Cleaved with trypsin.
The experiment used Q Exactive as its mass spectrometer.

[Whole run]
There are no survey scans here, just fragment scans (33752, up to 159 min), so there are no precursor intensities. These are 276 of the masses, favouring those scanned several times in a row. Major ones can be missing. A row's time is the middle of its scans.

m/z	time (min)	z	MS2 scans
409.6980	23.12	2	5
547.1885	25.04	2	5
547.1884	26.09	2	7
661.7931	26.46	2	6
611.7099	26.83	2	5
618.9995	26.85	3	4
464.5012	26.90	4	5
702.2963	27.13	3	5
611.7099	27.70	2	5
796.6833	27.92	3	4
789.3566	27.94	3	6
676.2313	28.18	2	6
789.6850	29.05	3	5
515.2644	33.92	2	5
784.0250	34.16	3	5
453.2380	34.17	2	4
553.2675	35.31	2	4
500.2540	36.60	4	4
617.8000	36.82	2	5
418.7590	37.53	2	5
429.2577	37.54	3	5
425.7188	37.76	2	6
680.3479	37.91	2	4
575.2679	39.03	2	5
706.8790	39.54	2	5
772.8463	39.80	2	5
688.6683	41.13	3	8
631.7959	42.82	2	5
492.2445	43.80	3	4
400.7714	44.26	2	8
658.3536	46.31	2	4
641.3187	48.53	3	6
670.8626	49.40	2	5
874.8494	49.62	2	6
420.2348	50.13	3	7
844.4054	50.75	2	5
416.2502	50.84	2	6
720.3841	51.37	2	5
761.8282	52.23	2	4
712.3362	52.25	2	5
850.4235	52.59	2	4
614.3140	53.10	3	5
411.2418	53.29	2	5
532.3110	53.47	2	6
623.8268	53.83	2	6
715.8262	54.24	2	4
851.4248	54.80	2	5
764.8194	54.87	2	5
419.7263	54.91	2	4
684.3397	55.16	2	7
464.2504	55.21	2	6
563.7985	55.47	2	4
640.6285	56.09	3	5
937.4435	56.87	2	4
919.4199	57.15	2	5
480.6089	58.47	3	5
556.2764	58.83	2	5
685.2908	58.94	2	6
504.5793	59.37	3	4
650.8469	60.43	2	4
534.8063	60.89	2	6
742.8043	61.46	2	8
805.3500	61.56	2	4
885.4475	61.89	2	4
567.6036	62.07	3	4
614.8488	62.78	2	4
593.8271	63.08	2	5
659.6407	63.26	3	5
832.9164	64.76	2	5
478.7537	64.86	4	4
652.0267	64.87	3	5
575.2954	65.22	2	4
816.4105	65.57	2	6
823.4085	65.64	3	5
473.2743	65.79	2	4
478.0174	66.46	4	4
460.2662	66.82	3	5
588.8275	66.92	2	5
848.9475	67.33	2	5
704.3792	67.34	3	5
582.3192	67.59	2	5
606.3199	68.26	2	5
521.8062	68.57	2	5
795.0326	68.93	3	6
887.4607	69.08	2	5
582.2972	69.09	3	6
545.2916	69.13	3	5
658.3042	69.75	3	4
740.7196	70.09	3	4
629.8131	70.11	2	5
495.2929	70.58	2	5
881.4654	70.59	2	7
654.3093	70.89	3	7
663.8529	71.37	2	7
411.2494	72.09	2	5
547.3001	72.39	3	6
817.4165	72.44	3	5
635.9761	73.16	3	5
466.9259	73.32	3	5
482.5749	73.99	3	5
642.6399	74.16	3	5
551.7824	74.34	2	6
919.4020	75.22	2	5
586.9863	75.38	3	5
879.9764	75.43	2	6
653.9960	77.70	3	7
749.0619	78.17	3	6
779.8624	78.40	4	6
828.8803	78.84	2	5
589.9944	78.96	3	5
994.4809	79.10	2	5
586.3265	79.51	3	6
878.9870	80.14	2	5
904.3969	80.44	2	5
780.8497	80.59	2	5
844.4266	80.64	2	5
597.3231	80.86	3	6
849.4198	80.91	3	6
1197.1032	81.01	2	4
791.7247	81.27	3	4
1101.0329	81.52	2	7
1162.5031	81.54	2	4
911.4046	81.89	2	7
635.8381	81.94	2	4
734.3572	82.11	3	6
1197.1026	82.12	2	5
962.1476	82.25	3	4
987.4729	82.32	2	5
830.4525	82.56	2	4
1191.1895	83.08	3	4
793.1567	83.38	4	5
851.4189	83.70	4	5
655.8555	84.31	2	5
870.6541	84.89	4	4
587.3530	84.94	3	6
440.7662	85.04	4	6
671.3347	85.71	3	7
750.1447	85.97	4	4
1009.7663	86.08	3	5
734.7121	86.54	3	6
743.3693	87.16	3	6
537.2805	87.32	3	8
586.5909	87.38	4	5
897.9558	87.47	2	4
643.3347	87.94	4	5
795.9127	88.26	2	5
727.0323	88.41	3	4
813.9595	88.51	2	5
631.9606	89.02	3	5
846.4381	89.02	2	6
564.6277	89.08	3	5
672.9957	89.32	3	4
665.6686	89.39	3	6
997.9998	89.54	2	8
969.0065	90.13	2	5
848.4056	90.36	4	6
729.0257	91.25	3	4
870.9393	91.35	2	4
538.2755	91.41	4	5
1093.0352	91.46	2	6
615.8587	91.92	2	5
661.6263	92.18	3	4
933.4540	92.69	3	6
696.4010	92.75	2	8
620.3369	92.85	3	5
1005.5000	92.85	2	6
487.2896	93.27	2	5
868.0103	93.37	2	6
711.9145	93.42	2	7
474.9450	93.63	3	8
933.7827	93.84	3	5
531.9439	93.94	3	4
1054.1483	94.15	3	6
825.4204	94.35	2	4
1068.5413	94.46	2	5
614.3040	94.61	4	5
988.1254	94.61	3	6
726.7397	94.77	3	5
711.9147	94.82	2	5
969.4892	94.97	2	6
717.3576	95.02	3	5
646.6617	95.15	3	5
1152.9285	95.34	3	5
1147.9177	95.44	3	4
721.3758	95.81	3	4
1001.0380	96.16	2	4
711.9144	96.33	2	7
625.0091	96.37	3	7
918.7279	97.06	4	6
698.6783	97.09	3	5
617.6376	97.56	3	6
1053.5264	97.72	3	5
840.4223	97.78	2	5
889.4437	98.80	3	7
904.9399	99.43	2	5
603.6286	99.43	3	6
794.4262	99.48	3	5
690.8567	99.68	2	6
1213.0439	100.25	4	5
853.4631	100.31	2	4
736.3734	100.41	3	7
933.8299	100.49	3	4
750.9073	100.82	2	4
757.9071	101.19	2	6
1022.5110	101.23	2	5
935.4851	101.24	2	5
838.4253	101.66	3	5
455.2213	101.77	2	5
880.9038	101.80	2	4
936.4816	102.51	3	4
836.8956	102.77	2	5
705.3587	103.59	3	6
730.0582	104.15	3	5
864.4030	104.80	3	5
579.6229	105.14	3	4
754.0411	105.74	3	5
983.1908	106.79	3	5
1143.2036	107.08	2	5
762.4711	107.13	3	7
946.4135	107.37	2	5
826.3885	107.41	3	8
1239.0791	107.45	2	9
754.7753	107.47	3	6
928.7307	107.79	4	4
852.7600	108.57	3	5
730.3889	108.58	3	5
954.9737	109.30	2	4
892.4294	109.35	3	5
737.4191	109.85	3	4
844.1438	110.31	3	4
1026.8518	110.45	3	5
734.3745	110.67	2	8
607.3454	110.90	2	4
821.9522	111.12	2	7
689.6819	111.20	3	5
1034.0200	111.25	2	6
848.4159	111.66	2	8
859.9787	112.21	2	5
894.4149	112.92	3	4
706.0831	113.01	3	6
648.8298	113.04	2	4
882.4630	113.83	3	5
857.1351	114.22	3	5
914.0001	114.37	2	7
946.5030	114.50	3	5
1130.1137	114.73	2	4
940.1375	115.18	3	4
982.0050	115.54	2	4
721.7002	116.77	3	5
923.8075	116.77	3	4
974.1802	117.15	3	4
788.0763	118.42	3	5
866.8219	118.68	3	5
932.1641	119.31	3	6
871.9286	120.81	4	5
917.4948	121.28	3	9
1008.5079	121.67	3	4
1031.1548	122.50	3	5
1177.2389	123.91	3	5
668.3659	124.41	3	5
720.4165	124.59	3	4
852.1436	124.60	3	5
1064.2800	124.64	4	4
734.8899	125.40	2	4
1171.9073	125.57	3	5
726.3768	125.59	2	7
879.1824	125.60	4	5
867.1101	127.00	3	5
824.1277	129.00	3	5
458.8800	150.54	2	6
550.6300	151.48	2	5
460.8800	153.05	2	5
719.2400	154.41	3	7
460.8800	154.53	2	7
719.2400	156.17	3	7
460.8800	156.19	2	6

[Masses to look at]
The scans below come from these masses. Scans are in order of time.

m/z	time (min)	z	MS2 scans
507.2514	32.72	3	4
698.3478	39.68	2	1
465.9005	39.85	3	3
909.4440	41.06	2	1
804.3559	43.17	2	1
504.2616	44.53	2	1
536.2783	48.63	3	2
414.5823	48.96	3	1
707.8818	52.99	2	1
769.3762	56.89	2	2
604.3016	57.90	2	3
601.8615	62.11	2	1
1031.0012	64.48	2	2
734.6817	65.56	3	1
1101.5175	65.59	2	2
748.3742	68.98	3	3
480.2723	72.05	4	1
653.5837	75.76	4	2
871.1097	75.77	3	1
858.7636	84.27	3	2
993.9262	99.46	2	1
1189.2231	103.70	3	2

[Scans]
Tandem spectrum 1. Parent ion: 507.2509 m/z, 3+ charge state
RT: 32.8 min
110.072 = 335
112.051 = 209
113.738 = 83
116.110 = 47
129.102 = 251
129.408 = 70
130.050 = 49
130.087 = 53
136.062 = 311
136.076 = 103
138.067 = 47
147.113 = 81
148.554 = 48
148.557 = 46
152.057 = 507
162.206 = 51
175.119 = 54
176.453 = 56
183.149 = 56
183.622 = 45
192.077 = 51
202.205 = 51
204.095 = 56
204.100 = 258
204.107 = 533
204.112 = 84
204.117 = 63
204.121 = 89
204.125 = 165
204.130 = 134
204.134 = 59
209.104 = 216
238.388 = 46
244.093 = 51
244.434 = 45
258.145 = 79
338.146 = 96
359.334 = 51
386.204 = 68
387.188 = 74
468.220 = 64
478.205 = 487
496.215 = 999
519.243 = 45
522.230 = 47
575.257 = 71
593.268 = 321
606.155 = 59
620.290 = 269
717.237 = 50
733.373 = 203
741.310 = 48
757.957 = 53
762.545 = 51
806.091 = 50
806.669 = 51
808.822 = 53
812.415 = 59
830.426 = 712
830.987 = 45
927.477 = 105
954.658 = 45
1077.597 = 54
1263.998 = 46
Proposed sequence: AHESAPPPLTDQEK
Estimated probability: 99%
Ion assignments: y1 +K 147.11 | y4 +DQE 519.24 | y5 +T 620.29 | y6 +L 733.37 | y7 +P 830.43 | y8 +P 927.48 | b2 +AH 209.10 | b3 +E 338.15 | b5 +SA 496.22 | b6 +P 593.27 | y1-H2O 129.10 | y1-NH3 130.09 | y2-H2O 258.15 | y3-H2O 386.20 | y3-NH3 387.19 | y7-H2O 812.42 | b5-H2O 478.21 | b6-H2O 575.26 | a5 468.22 | internal-DQ 244.09 | Imm-H 110.07

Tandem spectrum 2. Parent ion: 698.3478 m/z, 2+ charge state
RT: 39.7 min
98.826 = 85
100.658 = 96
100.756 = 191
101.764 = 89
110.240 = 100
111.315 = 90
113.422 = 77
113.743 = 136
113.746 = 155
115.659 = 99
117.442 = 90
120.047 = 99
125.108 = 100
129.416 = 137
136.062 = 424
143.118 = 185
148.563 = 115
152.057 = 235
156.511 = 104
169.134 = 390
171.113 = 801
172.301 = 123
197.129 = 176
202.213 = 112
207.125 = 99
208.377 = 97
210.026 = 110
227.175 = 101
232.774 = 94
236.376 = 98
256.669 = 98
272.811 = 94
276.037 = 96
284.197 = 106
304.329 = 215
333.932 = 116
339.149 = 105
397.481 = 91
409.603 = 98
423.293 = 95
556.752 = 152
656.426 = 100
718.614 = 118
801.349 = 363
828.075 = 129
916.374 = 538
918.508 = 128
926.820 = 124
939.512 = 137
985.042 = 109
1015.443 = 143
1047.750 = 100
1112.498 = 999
Proposed sequence: VALPVDGSEHSER
Estimated probability: 90%
Ion assignments: y7 801.35 | y8 +D 916.37 | y9 +V 1015.44 | y10 +P 1112.50 | y10++ 556.75 | b2 +VA 171.11 | b3 +L 284.20 | a2 143.12

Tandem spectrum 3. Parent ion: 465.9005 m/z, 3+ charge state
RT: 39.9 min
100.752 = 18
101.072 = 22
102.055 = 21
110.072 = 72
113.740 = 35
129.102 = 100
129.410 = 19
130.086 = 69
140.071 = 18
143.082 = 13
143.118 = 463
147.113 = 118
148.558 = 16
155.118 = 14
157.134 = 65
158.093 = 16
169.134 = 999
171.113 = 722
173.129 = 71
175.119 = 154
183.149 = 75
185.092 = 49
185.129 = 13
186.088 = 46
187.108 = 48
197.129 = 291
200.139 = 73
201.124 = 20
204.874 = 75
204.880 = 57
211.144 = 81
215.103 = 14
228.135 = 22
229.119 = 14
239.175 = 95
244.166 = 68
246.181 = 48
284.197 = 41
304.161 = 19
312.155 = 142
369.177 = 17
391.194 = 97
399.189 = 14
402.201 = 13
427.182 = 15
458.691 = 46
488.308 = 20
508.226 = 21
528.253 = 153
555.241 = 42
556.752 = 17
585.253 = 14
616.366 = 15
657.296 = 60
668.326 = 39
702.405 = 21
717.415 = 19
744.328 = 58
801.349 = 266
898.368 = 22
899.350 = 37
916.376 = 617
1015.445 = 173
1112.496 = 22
Same neutral mass as scan 2, at another charge and at about the same time. The peaks in common include that scan's b2, b3, y7, y8, y9, y10 and y10++.
Proposed sequence: VALPVDGSEHSER
Estimated probability: 99%
Ion assignments: y1 +R 175.12 | y2 +E 304.16 | y3 +S 391.19 | y4 +H 528.25 | y5 +E 657.30 | y6 +S 744.33 | y7 +G 801.35 | y8 +D 916.38 | y8++ 458.69 | y9 +V 1015.45 | y9++ 508.23 | y10 +P 1112.50 | y10++ 556.75 | b2 +VA 171.11 | b3 +L 284.20 | y1-NH3 158.09 | y8-H2O 898.37 | y8-NH3 899.35 | a2 143.12 | internal-AL-CO 157.13 | internal-PV-CO 169.13 | internal-LP-CO 183.15 | internal-AL 185.13 | internal-VD-CO 187.11 | internal-PV 197.13 | internal-LP 211.14 | internal-VD 215.10 | internal-PVD 312.16 | internal-PVDG 369.18 | internal-PVDGSE 585.25 | Imm-E 102.06 | Imm-H 110.07

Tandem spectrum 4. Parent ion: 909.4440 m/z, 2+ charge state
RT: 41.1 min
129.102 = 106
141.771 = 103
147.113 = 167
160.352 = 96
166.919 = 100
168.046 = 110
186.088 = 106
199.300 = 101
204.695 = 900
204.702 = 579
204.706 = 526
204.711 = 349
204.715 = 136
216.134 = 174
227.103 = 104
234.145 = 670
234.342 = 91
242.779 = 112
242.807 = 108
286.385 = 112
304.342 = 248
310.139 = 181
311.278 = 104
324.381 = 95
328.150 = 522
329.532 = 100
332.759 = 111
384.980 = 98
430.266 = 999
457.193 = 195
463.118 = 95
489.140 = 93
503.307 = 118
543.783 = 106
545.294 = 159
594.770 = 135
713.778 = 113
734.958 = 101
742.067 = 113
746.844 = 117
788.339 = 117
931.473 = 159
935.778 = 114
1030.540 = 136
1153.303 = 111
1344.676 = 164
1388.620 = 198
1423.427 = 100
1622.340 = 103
Proposed sequence: [+42.0106]-TTTEGQQVEEKDPVSK
Estimated probability: 90%
Ion assignments: y1 +K 147.11 | y2 +S 234.15 | y4 +PV 430.27 | y5 +D 545.29 | y8 +EEK 931.47 | y9 +V 1030.54 | b7 788.34 | b12 1388.62 | y1-H2O 129.10 | y2-H2O 216.13 | b2-H2O 227.10 | b3-H2O 328.15 | b4-H2O 457.19

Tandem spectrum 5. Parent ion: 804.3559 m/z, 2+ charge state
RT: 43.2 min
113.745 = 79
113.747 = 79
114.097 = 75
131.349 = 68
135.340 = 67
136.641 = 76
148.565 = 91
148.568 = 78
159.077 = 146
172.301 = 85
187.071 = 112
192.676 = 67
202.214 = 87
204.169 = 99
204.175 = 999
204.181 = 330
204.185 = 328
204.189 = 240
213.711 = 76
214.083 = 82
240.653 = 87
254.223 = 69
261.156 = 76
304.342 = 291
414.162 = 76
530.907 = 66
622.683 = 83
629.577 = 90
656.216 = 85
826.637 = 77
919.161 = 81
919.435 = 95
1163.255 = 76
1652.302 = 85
Proposed sequence: DASSAQELDDSDLNK
Estimated probability: 60%
Runners-up: another sequence or form (prob. 40%)
Ion assignments: y2 +NK 261.16 | y8 919.44 | b2 +DA 187.07 | b5-H2O 414.16 | a2 159.08

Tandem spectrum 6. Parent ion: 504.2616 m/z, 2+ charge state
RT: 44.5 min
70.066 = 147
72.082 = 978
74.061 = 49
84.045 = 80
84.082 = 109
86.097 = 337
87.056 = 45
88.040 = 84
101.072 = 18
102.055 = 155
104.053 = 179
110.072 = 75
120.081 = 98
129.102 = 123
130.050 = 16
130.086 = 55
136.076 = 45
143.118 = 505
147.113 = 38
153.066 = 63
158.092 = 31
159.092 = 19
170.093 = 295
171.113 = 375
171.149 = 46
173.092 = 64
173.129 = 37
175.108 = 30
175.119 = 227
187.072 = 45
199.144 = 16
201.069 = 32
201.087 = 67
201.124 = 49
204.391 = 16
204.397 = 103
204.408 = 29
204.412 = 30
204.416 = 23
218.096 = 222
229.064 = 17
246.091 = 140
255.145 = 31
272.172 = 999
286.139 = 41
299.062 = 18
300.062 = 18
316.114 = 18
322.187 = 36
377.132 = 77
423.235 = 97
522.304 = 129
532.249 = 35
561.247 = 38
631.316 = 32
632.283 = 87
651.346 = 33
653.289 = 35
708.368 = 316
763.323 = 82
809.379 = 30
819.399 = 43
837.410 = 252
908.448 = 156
Proposed sequence: VAEGEVTFR
Estimated probability: 99%
Ion assignments: y1 +R 175.12 | y2 +F 322.19 | y3 +T 423.24 | y4 +V 522.30 | y5 +E 651.35 | y6 +G 708.37 | y7 +E 837.41 | y8 +A 908.45 | b2 +VA 171.11 | y1-NH3 158.09 | y7-H2O 819.40 | a2 143.12 | internal-AE-CO 173.09 | internal-VT-CO 173.13 | internal-EG 187.07 | internal-AE 201.09 | internal-VT 201.12 | internal-GEV 286.14 | internal-EGE 316.11 | Imm-V 72.08 | Imm-T 74.06 | Imm-E-H2O 84.05 | Imm-E 102.06 | Imm-F 120.08

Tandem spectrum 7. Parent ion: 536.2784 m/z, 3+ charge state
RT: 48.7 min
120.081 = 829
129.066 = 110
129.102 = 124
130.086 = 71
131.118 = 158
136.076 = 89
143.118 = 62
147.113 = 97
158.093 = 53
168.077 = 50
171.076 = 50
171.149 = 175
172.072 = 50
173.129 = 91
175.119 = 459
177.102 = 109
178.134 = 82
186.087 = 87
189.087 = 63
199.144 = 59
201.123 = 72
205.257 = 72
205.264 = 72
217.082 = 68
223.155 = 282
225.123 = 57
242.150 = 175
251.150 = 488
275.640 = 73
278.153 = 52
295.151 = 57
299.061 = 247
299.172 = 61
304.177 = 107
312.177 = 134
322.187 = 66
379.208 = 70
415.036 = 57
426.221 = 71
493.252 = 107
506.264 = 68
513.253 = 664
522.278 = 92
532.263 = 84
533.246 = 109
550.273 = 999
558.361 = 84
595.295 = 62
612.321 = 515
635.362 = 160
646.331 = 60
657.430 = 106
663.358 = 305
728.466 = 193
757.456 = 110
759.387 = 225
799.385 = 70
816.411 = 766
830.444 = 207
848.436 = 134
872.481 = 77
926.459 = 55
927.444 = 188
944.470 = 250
Proposed sequence: HLAGNGLQGFVSNHR
Estimated probability: 99%
Ion assignments: y1 +R 175.12 | y2 +H 312.18 | y3 +N 426.22 | y4 +S 513.25 | y5 +V 612.32 | y6 +F 759.39 | y7 +G 816.41 | y8 +Q 944.47 | b2 +HL 251.15 | b3 +A 322.19 | b4 +G 379.21 | b5 +N 493.25 | b6 +G 550.27 | b6++ 275.64 | b7 +L 663.36 | b9 +QG 848.44 | y1-NH3 158.09 | y2-NH3 295.15 | y5-NH3 595.30 | y7-NH3 799.39 | y8-H2O 926.46 | y8-NH3 927.44 | b3-H2O 304.18 | b6-H2O 532.26 | b6-NH3 533.25 | b7-NH3 646.33 | a2 223.16 | a6 522.28 | a7 635.36 | internal-AG 129.07 | internal-GN 172.07 | internal-QG 186.09 | internal-LQ 242.15 | internal-GLQ 299.17 | Imm-F 120.08

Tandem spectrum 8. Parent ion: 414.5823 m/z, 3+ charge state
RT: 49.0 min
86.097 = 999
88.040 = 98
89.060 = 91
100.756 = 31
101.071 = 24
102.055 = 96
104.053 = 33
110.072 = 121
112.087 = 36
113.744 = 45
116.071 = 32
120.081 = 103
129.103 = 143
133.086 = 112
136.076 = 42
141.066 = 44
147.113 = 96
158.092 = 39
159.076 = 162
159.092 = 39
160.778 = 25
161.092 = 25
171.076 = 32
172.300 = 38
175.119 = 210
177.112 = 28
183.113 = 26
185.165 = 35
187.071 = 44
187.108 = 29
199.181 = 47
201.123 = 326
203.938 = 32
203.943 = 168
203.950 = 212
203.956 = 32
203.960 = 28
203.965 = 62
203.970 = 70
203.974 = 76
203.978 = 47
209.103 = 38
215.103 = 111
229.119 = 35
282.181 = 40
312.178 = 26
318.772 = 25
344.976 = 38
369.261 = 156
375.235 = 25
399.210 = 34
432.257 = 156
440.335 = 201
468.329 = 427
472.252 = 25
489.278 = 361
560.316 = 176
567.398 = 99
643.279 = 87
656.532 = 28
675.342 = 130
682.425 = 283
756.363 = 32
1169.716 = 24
Proposed sequence: RVLVVDAGGSLR
Estimated probability: 99%
Ion assignments: y1 +R 175.12 | y3 +SL 375.24 | y4 +G 432.26 | y5 +G 489.28 | y6 +A 560.32 | y7 +D 675.34 | b3 +RVL 369.26 | b4 +V 468.33 | b5 +V 567.40 | b6 +D 682.43 | y1-NH3 158.09 | y5-NH3 472.25 | b2-NH3++ 120.08 | a4 440.34 | internal-DA-CO 159.08 | internal-SL-H2O 183.11 | internal-DA 187.07 | internal-VD-CO 187.11 | internal-SL 201.12 | internal-VD 215.10 | Imm-L/I 86.10 | Imm-D 88.04 | Imm-R-NH3 112.09

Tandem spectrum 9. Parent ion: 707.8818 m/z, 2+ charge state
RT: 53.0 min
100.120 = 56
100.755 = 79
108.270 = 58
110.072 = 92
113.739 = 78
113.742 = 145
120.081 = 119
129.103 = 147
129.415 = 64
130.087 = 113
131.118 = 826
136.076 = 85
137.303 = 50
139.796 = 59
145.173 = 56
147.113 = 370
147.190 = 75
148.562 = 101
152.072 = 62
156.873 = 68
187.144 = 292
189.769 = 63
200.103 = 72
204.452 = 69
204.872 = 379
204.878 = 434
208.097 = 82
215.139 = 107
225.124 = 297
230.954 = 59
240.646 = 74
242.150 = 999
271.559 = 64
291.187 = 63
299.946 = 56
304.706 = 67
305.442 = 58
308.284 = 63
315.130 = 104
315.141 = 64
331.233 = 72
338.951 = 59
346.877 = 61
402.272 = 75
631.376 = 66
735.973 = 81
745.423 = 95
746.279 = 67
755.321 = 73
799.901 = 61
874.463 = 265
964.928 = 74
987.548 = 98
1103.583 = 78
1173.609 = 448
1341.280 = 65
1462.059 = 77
Proposed sequence: LQADLENTQAALK
Estimated probability: 99%
Ion assignments: y1 +K 147.11 | y3 +AL 331.23 | y4 +A 402.27 | y6 +TQ 631.38 | y7 +N 745.42 | y8 +E 874.46 | y9 +L 987.55 | y11 +AD 1173.61 | b2 +LQ 242.15 | y1-H2O 129.10 | y1-NH3 130.09 | b2-NH3 225.12 | internal-QAD 315.13

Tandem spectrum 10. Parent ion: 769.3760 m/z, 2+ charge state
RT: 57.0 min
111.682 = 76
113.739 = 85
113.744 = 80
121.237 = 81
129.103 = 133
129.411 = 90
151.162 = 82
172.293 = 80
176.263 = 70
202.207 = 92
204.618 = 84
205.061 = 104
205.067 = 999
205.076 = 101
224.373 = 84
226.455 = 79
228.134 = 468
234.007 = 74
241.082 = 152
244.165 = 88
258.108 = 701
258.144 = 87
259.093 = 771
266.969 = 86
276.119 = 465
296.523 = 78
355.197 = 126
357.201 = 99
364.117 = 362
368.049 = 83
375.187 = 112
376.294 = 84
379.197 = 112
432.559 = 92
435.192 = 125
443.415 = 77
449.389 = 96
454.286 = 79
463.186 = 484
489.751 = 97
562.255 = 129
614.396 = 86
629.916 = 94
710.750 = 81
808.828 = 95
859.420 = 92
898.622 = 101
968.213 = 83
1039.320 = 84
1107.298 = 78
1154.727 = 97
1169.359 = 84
Proposed sequence: not identified

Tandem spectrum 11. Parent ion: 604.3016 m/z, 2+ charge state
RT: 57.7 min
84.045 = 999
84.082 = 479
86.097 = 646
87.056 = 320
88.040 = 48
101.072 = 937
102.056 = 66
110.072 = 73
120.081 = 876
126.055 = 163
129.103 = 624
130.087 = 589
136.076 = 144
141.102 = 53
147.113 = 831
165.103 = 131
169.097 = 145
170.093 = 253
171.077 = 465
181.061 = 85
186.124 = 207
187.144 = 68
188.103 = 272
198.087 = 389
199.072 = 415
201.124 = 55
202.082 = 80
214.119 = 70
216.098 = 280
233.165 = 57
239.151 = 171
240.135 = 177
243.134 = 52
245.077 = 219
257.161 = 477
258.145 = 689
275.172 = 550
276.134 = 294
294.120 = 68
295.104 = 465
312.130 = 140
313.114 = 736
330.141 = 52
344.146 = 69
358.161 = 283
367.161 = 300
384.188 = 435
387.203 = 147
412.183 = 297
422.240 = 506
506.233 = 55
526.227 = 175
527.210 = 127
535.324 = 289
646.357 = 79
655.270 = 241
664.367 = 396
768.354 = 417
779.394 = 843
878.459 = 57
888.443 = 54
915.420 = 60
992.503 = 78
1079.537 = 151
Proposed sequence: unidentified

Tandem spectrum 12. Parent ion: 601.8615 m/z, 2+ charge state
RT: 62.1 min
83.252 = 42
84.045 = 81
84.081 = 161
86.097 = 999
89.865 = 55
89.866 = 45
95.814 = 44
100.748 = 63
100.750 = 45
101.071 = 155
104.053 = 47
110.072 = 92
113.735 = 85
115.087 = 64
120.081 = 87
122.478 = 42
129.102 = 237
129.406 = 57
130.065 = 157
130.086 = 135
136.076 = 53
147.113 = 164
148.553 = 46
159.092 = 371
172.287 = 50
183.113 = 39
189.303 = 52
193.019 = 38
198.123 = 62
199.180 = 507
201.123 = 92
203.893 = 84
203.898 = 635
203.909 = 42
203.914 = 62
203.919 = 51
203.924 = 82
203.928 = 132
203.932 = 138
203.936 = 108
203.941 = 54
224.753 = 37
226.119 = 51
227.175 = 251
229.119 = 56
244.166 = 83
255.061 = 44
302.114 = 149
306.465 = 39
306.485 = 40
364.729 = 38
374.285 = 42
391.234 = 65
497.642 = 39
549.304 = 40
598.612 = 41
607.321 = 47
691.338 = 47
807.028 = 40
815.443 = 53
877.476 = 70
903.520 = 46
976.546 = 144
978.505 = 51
Proposed sequence: IIVTQGTVFPK
Estimated probability: 95%
Ion assignments: y1 +K 147.11 | y2 +P 244.17 | y3 +F 391.23 | y8 877.48 | y9 +V 976.55 | b2 +II 227.18 | y1-H2O 129.10 | y1-NH3 130.09 | a2 199.18 | Imm-Q-NH3 84.05 | Imm-K-NH3 84.08 | Imm-L/I 86.10 | Imm-Q 101.07 | Imm-F 120.08

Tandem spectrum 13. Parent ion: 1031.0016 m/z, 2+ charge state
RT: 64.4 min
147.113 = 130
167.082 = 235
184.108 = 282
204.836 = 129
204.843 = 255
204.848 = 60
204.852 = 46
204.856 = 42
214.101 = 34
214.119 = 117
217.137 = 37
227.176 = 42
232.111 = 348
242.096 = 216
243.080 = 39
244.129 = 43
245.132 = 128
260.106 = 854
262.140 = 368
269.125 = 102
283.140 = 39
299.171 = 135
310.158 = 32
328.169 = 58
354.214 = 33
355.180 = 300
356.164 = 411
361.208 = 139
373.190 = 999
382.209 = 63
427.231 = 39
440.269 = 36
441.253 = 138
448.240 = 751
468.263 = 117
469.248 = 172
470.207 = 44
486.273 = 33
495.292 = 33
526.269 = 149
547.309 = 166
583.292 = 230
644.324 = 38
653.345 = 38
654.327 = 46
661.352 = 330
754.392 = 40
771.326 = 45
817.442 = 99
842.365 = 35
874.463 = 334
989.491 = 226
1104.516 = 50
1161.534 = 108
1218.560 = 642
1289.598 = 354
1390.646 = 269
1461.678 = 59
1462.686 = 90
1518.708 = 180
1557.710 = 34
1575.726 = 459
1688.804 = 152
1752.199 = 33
Proposed sequence: QMLLGGATAGGDDGGVNVSVDK
Estimated probability: 75%
Runners-up: another sequence or form (prob. 25%)
Ion assignments: y1 +K 147.11 | y2 +D 262.14 | y3 +V 361.21 | y4 +S 448.24 | y5 +V 547.31 | y6 +N 661.35 | y8 +GV 817.44 | y9 +G 874.46 | y10 +D 989.49 | y11 +D 1104.52 | y12 +G 1161.53 | y13 +G 1218.56 | y14 +A 1289.60 | y15 +T 1390.65 | y16 +A 1461.68 | y17 +G 1518.71 | y18 +G 1575.73 | y19 +L 1688.80 | b2 +QM 260.11 | b3 +L 373.19 | b4 +L 486.27 | y2-H2O 244.13 | y6-NH3 644.32 | y18-H2O 1557.71 | b2-H2O 242.10 | b2-NH3 243.08 | b3-H2O 355.18 | b3-NH3 356.16 | b4-H2O 468.26 | b4-NH3 469.25 | b5-NH3 526.27 | b6-NH3 583.29 | b7-H2O 653.35 | b7-NH3 654.33 | b8-H2O 754.39 | a2 232.11 | internal-VN 214.12 | internal-ML-CO 217.14 | internal-LL 227.18 | internal-ML 245.13 | internal-LGGA 299.17 | y16 isotope 1462.69

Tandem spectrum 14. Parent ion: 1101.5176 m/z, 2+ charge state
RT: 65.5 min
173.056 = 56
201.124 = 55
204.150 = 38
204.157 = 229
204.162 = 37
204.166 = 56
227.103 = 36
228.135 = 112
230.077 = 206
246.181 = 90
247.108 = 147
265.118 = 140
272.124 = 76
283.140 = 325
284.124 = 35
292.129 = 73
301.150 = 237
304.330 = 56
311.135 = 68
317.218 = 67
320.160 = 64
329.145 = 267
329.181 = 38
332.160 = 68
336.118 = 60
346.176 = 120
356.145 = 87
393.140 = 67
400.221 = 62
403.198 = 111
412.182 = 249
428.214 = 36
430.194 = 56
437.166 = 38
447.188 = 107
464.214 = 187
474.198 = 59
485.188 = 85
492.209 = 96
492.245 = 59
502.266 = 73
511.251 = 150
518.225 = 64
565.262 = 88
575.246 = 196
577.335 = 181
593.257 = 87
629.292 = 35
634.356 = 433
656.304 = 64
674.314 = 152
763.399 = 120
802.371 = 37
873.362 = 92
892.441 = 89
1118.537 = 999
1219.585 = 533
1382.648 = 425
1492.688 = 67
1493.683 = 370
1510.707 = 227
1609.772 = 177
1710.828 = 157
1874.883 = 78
Proposed sequence: GDGVYTVQYTPEEEGPYAVK
Estimated probability: 99%
Ion assignments: y2 +VK 246.18 | y3 +A 317.22 | y5 +PY 577.34 | y6 +G 634.36 | y7 +E 763.40 | y8 +E 892.44 | y10 +PE 1118.54 | y11 +T 1219.59 | y12 +Y 1382.65 | y13 +Q 1510.71 | y14 +V 1609.77 | y15 +T 1710.83 | b2 +GD 173.06 | b3 +G 230.08 | b4 +V 329.15 | b5 +Y 492.21 | b6 +T 593.26 | y13-H2O 1492.69 | y13-NH3 1493.68 | b4-H2O 311.14 | b5-H2O 474.20 | b6-H2O 575.25 | b7-H2O 674.31 | b8-H2O 802.37 | a4 301.15 | a5 464.21 | a6 565.26 | internal-TV 201.12 | internal-PE 227.10 | internal-VQ 228.14 | internal-YT-H2O 247.11 | internal-YT 265.12 | internal-DGV 272.12 | internal-EGP 284.12 | internal-QY 292.13 | internal-GVY 320.16 | internal-TVQ 329.18 | internal-PYA 332.16 | internal-PEE 356.15 | internal-EGPY 447.19 | internal-PEEE 485.19 | internal-YTVQ 492.25

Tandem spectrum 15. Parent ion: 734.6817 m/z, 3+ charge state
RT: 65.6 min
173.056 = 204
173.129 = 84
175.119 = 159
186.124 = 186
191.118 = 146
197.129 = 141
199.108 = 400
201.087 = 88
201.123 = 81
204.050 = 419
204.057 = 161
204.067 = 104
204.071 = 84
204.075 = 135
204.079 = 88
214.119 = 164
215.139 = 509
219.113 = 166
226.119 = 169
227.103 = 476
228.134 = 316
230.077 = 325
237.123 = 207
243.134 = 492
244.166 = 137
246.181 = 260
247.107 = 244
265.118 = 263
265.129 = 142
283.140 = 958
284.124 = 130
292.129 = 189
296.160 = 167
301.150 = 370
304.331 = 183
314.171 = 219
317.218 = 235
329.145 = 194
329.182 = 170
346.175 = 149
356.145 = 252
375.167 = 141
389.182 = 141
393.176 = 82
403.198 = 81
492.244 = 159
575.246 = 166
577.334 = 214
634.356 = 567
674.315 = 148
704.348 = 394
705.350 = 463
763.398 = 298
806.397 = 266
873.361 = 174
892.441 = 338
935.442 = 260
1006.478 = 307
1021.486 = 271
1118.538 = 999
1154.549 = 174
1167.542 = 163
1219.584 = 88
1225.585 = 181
The same neutral mass as scan 14, in a different charge state and at about the same time. The peaks in common include scan 14's y2, y3, y5, y6, y7, y8, y10 and y11.
Proposed sequence: GDGVYTVQYTPEEEGPYAVK
Estimated probability: 99%
Ion assignments: y2 +VK 246.18 | y3 +A 317.22 | y5 +PY 577.33 | y6 +G 634.36 | y7 +E 763.40 | y8 +E 892.44 | y9 +E 1021.49 | y10 +P 1118.54 | y11 +T 1219.58 | b2 +GD 173.06 | b3 +G 230.08 | b4 +V 329.15 | y18-H2O++ 1006.48 | b6-H2O 575.25 | b7-H2O 674.32 | a4 301.15 | internal-EGP 284.12 | internal-TVQ 329.18 | internal-PEE 356.15 | internal-QYT-H2O 375.17 | internal-GPYA 389.18 | internal-QYT 393.18 | internal-YTVQ 492.24

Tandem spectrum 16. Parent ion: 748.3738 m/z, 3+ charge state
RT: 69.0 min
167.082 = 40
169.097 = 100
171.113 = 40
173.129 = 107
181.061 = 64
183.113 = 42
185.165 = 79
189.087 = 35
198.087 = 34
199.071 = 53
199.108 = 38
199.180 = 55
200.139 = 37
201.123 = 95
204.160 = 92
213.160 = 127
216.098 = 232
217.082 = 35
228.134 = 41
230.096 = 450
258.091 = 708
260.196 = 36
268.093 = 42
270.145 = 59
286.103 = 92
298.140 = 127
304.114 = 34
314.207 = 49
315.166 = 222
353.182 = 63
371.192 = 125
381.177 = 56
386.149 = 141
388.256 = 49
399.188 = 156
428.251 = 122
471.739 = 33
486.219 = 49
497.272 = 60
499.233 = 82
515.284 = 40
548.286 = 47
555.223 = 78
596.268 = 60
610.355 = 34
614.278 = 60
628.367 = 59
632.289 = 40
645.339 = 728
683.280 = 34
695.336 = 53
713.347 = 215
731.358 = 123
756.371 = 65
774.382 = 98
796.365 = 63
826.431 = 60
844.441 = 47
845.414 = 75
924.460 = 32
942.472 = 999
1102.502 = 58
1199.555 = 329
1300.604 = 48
Proposed sequence: not identified

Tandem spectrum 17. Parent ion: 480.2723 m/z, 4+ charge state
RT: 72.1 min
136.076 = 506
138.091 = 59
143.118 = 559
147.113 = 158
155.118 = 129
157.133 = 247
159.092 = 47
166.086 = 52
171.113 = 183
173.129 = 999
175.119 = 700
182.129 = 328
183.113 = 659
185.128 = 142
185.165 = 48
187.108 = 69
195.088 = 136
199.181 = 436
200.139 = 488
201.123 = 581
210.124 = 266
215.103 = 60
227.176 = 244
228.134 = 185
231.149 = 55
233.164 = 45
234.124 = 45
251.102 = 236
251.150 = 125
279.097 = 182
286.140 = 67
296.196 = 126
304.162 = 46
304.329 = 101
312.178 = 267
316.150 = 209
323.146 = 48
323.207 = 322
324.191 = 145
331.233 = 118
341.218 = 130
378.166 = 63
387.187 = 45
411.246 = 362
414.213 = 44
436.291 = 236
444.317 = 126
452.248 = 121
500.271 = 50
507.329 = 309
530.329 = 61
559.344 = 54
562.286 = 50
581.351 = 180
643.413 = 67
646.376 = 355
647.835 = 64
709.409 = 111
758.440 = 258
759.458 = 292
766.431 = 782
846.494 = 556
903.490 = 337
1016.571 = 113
Proposed sequence: QVLLAVDYLHGQGIVHR
Estimated probability: 99%
Ion assignments: y1 +R 175.12 | y2 +H 312.18 | y3 +V 411.25 | y5 +GI 581.35 | y6 +Q 709.41 | y7 +G 766.43 | y8 +H 903.49 | y8++ 452.25 | y9 +L 1016.57 | y11++ +DY 647.84 | b2 +QV 228.13 | b3 +L 341.22 | b2-H2O 210.12 | b3-H2O 323.21 | b3-NH3 324.19 | b4-H2O 436.29 | b5-H2O 507.33 | a2 200.14 | internal-AVD 286.14 | internal-HGQ 323.15 | internal-VDY 378.17 | internal-YLH 414.21 | Imm-Y 136.08

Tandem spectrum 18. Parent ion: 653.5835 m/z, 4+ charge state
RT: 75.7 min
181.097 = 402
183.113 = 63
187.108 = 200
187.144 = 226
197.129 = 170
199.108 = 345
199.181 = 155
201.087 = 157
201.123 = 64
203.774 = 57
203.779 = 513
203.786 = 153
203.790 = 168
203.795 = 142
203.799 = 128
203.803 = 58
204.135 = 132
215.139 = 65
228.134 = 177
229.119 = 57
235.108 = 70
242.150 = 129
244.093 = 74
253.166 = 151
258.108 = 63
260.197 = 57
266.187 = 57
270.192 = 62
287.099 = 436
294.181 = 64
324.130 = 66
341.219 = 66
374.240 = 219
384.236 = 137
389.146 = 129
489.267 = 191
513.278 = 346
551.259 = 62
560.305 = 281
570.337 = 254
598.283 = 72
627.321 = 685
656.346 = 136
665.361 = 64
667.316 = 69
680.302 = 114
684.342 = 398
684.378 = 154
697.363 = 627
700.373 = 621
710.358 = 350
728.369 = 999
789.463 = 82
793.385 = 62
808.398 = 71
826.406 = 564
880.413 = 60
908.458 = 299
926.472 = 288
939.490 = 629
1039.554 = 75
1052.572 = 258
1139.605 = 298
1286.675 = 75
Proposed sequence: LRNENTPTLNGDFSIIEHADNIK
Estimated probability: 99%
Ion assignments: y2 +IK 260.20 | y3 +N 374.24 | y4 +D 489.27 | y5 +A 560.31 | y6 +H 697.36 | y7 +E 826.41 | y8 +I 939.49 | y9 +I 1052.57 | y10 +S 1139.61 | y11 +F 1286.68 | b2 +LR 270.19 | b3 +N 384.24 | b4 +E 513.28 | b5 +N 627.32 | b6 +T 728.37 | b8 +PT 926.47 | b9 +L 1039.55 | b2-NH3 253.17 | b6-H2O 710.36 | b7-NH3 808.40 | b8-H2O 908.46 | a6 700.37 | internal-TP-H2O 181.10 | internal-SI-H2O 183.11 | internal-TL-CO 187.14 | internal-TL-H2O 197.13 | internal-TP 199.11 | internal-SI 201.12 | internal-TL 215.14 | internal-LN 228.13 | internal-FS 235.11 | internal-NE 244.09 | internal-NGD 287.10 | internal-HAD 324.13 | internal-PTLNGD 598.28

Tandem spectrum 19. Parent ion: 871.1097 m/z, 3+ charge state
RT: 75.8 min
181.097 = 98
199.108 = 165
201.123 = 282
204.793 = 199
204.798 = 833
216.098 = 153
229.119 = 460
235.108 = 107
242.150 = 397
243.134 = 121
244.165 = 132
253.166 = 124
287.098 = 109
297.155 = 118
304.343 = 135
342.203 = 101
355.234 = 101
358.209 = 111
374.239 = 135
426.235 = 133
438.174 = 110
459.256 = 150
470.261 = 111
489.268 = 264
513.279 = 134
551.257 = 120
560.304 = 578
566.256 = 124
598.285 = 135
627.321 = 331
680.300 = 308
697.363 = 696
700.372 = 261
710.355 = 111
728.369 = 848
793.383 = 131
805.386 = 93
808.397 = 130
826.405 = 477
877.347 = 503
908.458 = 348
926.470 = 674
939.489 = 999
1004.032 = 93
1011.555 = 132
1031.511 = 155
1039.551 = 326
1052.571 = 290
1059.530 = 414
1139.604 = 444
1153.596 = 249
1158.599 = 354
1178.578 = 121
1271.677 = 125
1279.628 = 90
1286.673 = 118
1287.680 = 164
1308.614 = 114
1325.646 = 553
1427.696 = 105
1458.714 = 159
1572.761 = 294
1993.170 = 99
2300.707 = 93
Same neutral mass as scan 18, at another charge and at about the same time. Shared peaks include scan 18's y4, y5, y6, y7, y8, y9, y10 and y11.
Proposed sequence: LRNENTPTLNGDFSIIEHADNIK
Estimated probability: 99%
Ion assignments: y3 +NIK 374.24 | y4 +D 489.27 | y5 +A 560.30 | y6 +H 697.36 | y7 +E 826.41 | y8 +I 939.49 | y9 +I 1052.57 | y10 +S 1139.60 | y11 +F 1286.67 | y13 +GD 1458.71 | y14 +N 1572.76 | b4 513.28 | b5 +N 627.32 | b6 +T 728.37 | b8 +PT 926.47 | b9 +L 1039.55 | b10 +N 1153.60 | b12 +GD 1325.65 | b2-NH3 253.17 | b6-H2O 710.36 | b7-NH3 808.40 | b8-H2O 908.46 | b12-NH3 1308.61 | a6 700.37 | a9 1011.56 | internal-TP-H2O 181.10 | internal-TP 199.11 | internal-SI 201.12 | internal-NT 216.10 | internal-FS 235.11 | internal-IE 243.13 | internal-NGD 287.10 | internal-PTLN 426.24 | internal-HADN 438.17 | internal-PTLNGD 598.29 | y11 isotope 1287.68

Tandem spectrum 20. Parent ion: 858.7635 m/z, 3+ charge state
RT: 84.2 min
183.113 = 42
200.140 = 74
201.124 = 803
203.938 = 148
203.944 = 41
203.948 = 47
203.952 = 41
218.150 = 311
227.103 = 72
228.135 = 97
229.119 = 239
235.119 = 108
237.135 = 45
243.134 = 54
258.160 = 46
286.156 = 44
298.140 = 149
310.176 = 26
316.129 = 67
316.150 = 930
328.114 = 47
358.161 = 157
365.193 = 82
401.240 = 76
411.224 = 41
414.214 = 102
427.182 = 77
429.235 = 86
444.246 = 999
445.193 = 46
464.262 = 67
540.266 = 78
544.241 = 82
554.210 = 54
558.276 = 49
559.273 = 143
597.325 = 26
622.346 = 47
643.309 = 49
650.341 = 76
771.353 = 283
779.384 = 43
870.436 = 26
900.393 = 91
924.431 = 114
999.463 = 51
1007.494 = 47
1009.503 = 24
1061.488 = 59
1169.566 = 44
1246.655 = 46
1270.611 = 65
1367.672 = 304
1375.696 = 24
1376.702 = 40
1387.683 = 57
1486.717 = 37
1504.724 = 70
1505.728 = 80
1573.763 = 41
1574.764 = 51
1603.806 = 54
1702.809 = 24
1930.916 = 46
Proposed sequence: SIDLEWVQVHPTGLVEPDDPEAK
Estimated probability: 99%
Ion assignments: y2 +AK 218.15 | y4 +PE 444.25 | y5 +D 559.27 | y7 +PD 771.35 | y8 +E 900.39 | y9 +V 999.46 | y11 +GL 1169.57 | y12 +T 1270.61 | y13 +P 1367.67 | y14 +H 1504.72 | y15 +V 1603.81 | b2 +SI 201.12 | b3 +D 316.15 | b4 +L 429.24 | b5 +E 558.28 | y2-H2O 200.14 | y14-H2O 1486.72 | b2-H2O 183.11 | b3-H2O 298.14 | b4-H2O 411.22 | b5-H2O 540.27 | a4 401.24 | internal-EP 227.10 | internal-VQ 228.14 | internal-ID 229.12 | internal-HP 235.12 | internal-VH 237.14 | internal-LE 243.13 | internal-WV-CO 258.16 | internal-WV 286.16 | internal-EW 316.13 | internal-PDD 328.11 | internal-DLE 358.16 | internal-QVH 365.19 | internal-WVQ 414.21 | internal-VQVH 464.26 | internal-DLEW 544.24 | internal-PDDPE 554.21 | internal-PTGLVE 597.33 | y14 isotope 1505.73

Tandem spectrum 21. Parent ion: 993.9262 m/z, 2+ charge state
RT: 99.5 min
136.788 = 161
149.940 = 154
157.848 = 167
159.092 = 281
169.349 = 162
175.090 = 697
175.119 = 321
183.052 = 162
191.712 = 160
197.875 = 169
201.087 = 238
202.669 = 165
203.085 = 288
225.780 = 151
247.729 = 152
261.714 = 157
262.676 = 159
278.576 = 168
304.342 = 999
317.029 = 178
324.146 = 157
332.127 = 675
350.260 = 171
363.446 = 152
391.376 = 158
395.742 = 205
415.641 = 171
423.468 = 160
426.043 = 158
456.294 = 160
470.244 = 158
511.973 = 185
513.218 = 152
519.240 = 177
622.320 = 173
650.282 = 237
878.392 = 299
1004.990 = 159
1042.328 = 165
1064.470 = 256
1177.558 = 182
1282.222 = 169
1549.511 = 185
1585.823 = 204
Proposed sequence: MAEYADELWDLMQDEK
Estimated probability: 90%
Ion assignments: y4 519.24 | y5 +M 650.28 | y7 +DL 878.39 | y8 +W 1064.47 | y9 +L 1177.56 | b2 +MA 203.09 | b3 +E 332.13 | a2 175.09 | Imm-W 159.09

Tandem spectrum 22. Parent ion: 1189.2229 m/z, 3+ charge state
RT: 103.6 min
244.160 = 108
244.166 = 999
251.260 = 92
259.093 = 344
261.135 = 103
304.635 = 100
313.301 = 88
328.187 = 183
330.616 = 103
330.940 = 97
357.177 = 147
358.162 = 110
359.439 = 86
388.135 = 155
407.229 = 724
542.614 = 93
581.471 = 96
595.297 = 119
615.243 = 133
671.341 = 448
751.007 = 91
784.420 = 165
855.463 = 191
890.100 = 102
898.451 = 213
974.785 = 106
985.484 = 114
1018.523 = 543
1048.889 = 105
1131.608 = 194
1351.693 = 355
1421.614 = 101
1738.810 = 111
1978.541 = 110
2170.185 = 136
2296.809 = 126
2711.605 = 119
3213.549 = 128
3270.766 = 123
Proposed sequence: VEVVDELNSPVEC[+57.0215]EVEEEEYGIYAITYYPK
Estimated probability: 90%
Ion assignments: y2 +PK 244.17 | y3 +Y 407.23 | y5 +TY 671.34 | y7 +AI 855.46 | y8 +Y 1018.52 | y9 +I 1131.61 | y11 +YG 1351.69 | y14 +EEE 1738.81 | b3 +VEV 328.19 | b8 898.45 | b9 +S 985.48 | internal-EE 259.09 | internal-ELN 357.18 | internal-DEL 358.16 | internal-EEE 388.14 | internal-PVEC[+57.0215]E 615.24

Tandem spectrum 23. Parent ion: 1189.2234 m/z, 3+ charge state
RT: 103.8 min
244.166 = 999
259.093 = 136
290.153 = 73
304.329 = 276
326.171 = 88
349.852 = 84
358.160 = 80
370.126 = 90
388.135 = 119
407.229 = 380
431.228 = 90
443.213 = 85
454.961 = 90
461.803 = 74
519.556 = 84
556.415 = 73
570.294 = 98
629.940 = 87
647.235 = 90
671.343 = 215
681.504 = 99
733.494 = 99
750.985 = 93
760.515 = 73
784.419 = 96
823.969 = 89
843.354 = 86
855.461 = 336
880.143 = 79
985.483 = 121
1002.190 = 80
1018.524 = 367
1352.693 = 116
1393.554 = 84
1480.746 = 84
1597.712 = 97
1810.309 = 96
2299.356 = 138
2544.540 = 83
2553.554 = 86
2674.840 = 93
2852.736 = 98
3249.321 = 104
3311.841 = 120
Same precursor as scan 22 and at about the same time. Shared peaks include scan 22's b9, y2, y3, y5, y7 and y8.
Proposed sequence: VEVVDELNSPVEC[+57.0215]EVEEEEYGIYAITYYPK
Estimated probability: 90%
Ion assignments: y2 +PK 244.17 | y3 +Y 407.23 | y4 +Y 570.29 | y5 +T 671.34 | y7 +AI 855.46 | y8 +Y 1018.52 | y12 1480.75 | b9 985.48 | internal-EE 259.09 | internal-PVE 326.17 | internal-DEL 358.16 | internal-EEE-H2O 370.13 | internal-EEE 388.14 | internal-EVVD 443.21

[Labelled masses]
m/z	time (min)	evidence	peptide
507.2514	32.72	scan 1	AHESAPPPLTDQEK
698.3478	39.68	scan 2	VALPVDGSEHSER
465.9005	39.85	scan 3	VALPVDGSEHSER
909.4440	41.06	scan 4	[+42.0106]-TTTEGQQVEEKDPVSK
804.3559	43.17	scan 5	DASSAQELDDSDLNK (uncertain)
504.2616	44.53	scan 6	VAEGEVTFR
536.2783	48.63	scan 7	HLAGNGLQGFVSNHR
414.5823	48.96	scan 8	RVLVVDAGGSLR
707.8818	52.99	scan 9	LQADLENTQAALK
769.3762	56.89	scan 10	no label
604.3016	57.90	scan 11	no label
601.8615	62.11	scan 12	IIVTQGTVFPK
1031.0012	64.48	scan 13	QMLLGGATAGGDDGGVNVSVDK (uncertain)
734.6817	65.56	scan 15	GDGVYTVQYTPEEEGPYAVK
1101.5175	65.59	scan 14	GDGVYTVQYTPEEEGPYAVK
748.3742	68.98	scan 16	no label
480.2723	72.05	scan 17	QVLLAVDYLHGQGIVHR
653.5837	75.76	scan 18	LRNENTPTLNGDFSIIEHADNIK
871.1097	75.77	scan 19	LRNENTPTLNGDFSIIEHADNIK
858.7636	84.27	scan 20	SIDLEWVQVHPTGLVEPDDPEAK
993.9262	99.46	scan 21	MAEYADELWDLMQDEK
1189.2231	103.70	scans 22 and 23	VEVVDELNSPVEC[+57.0215]EVEEEEYGIYAITYYPK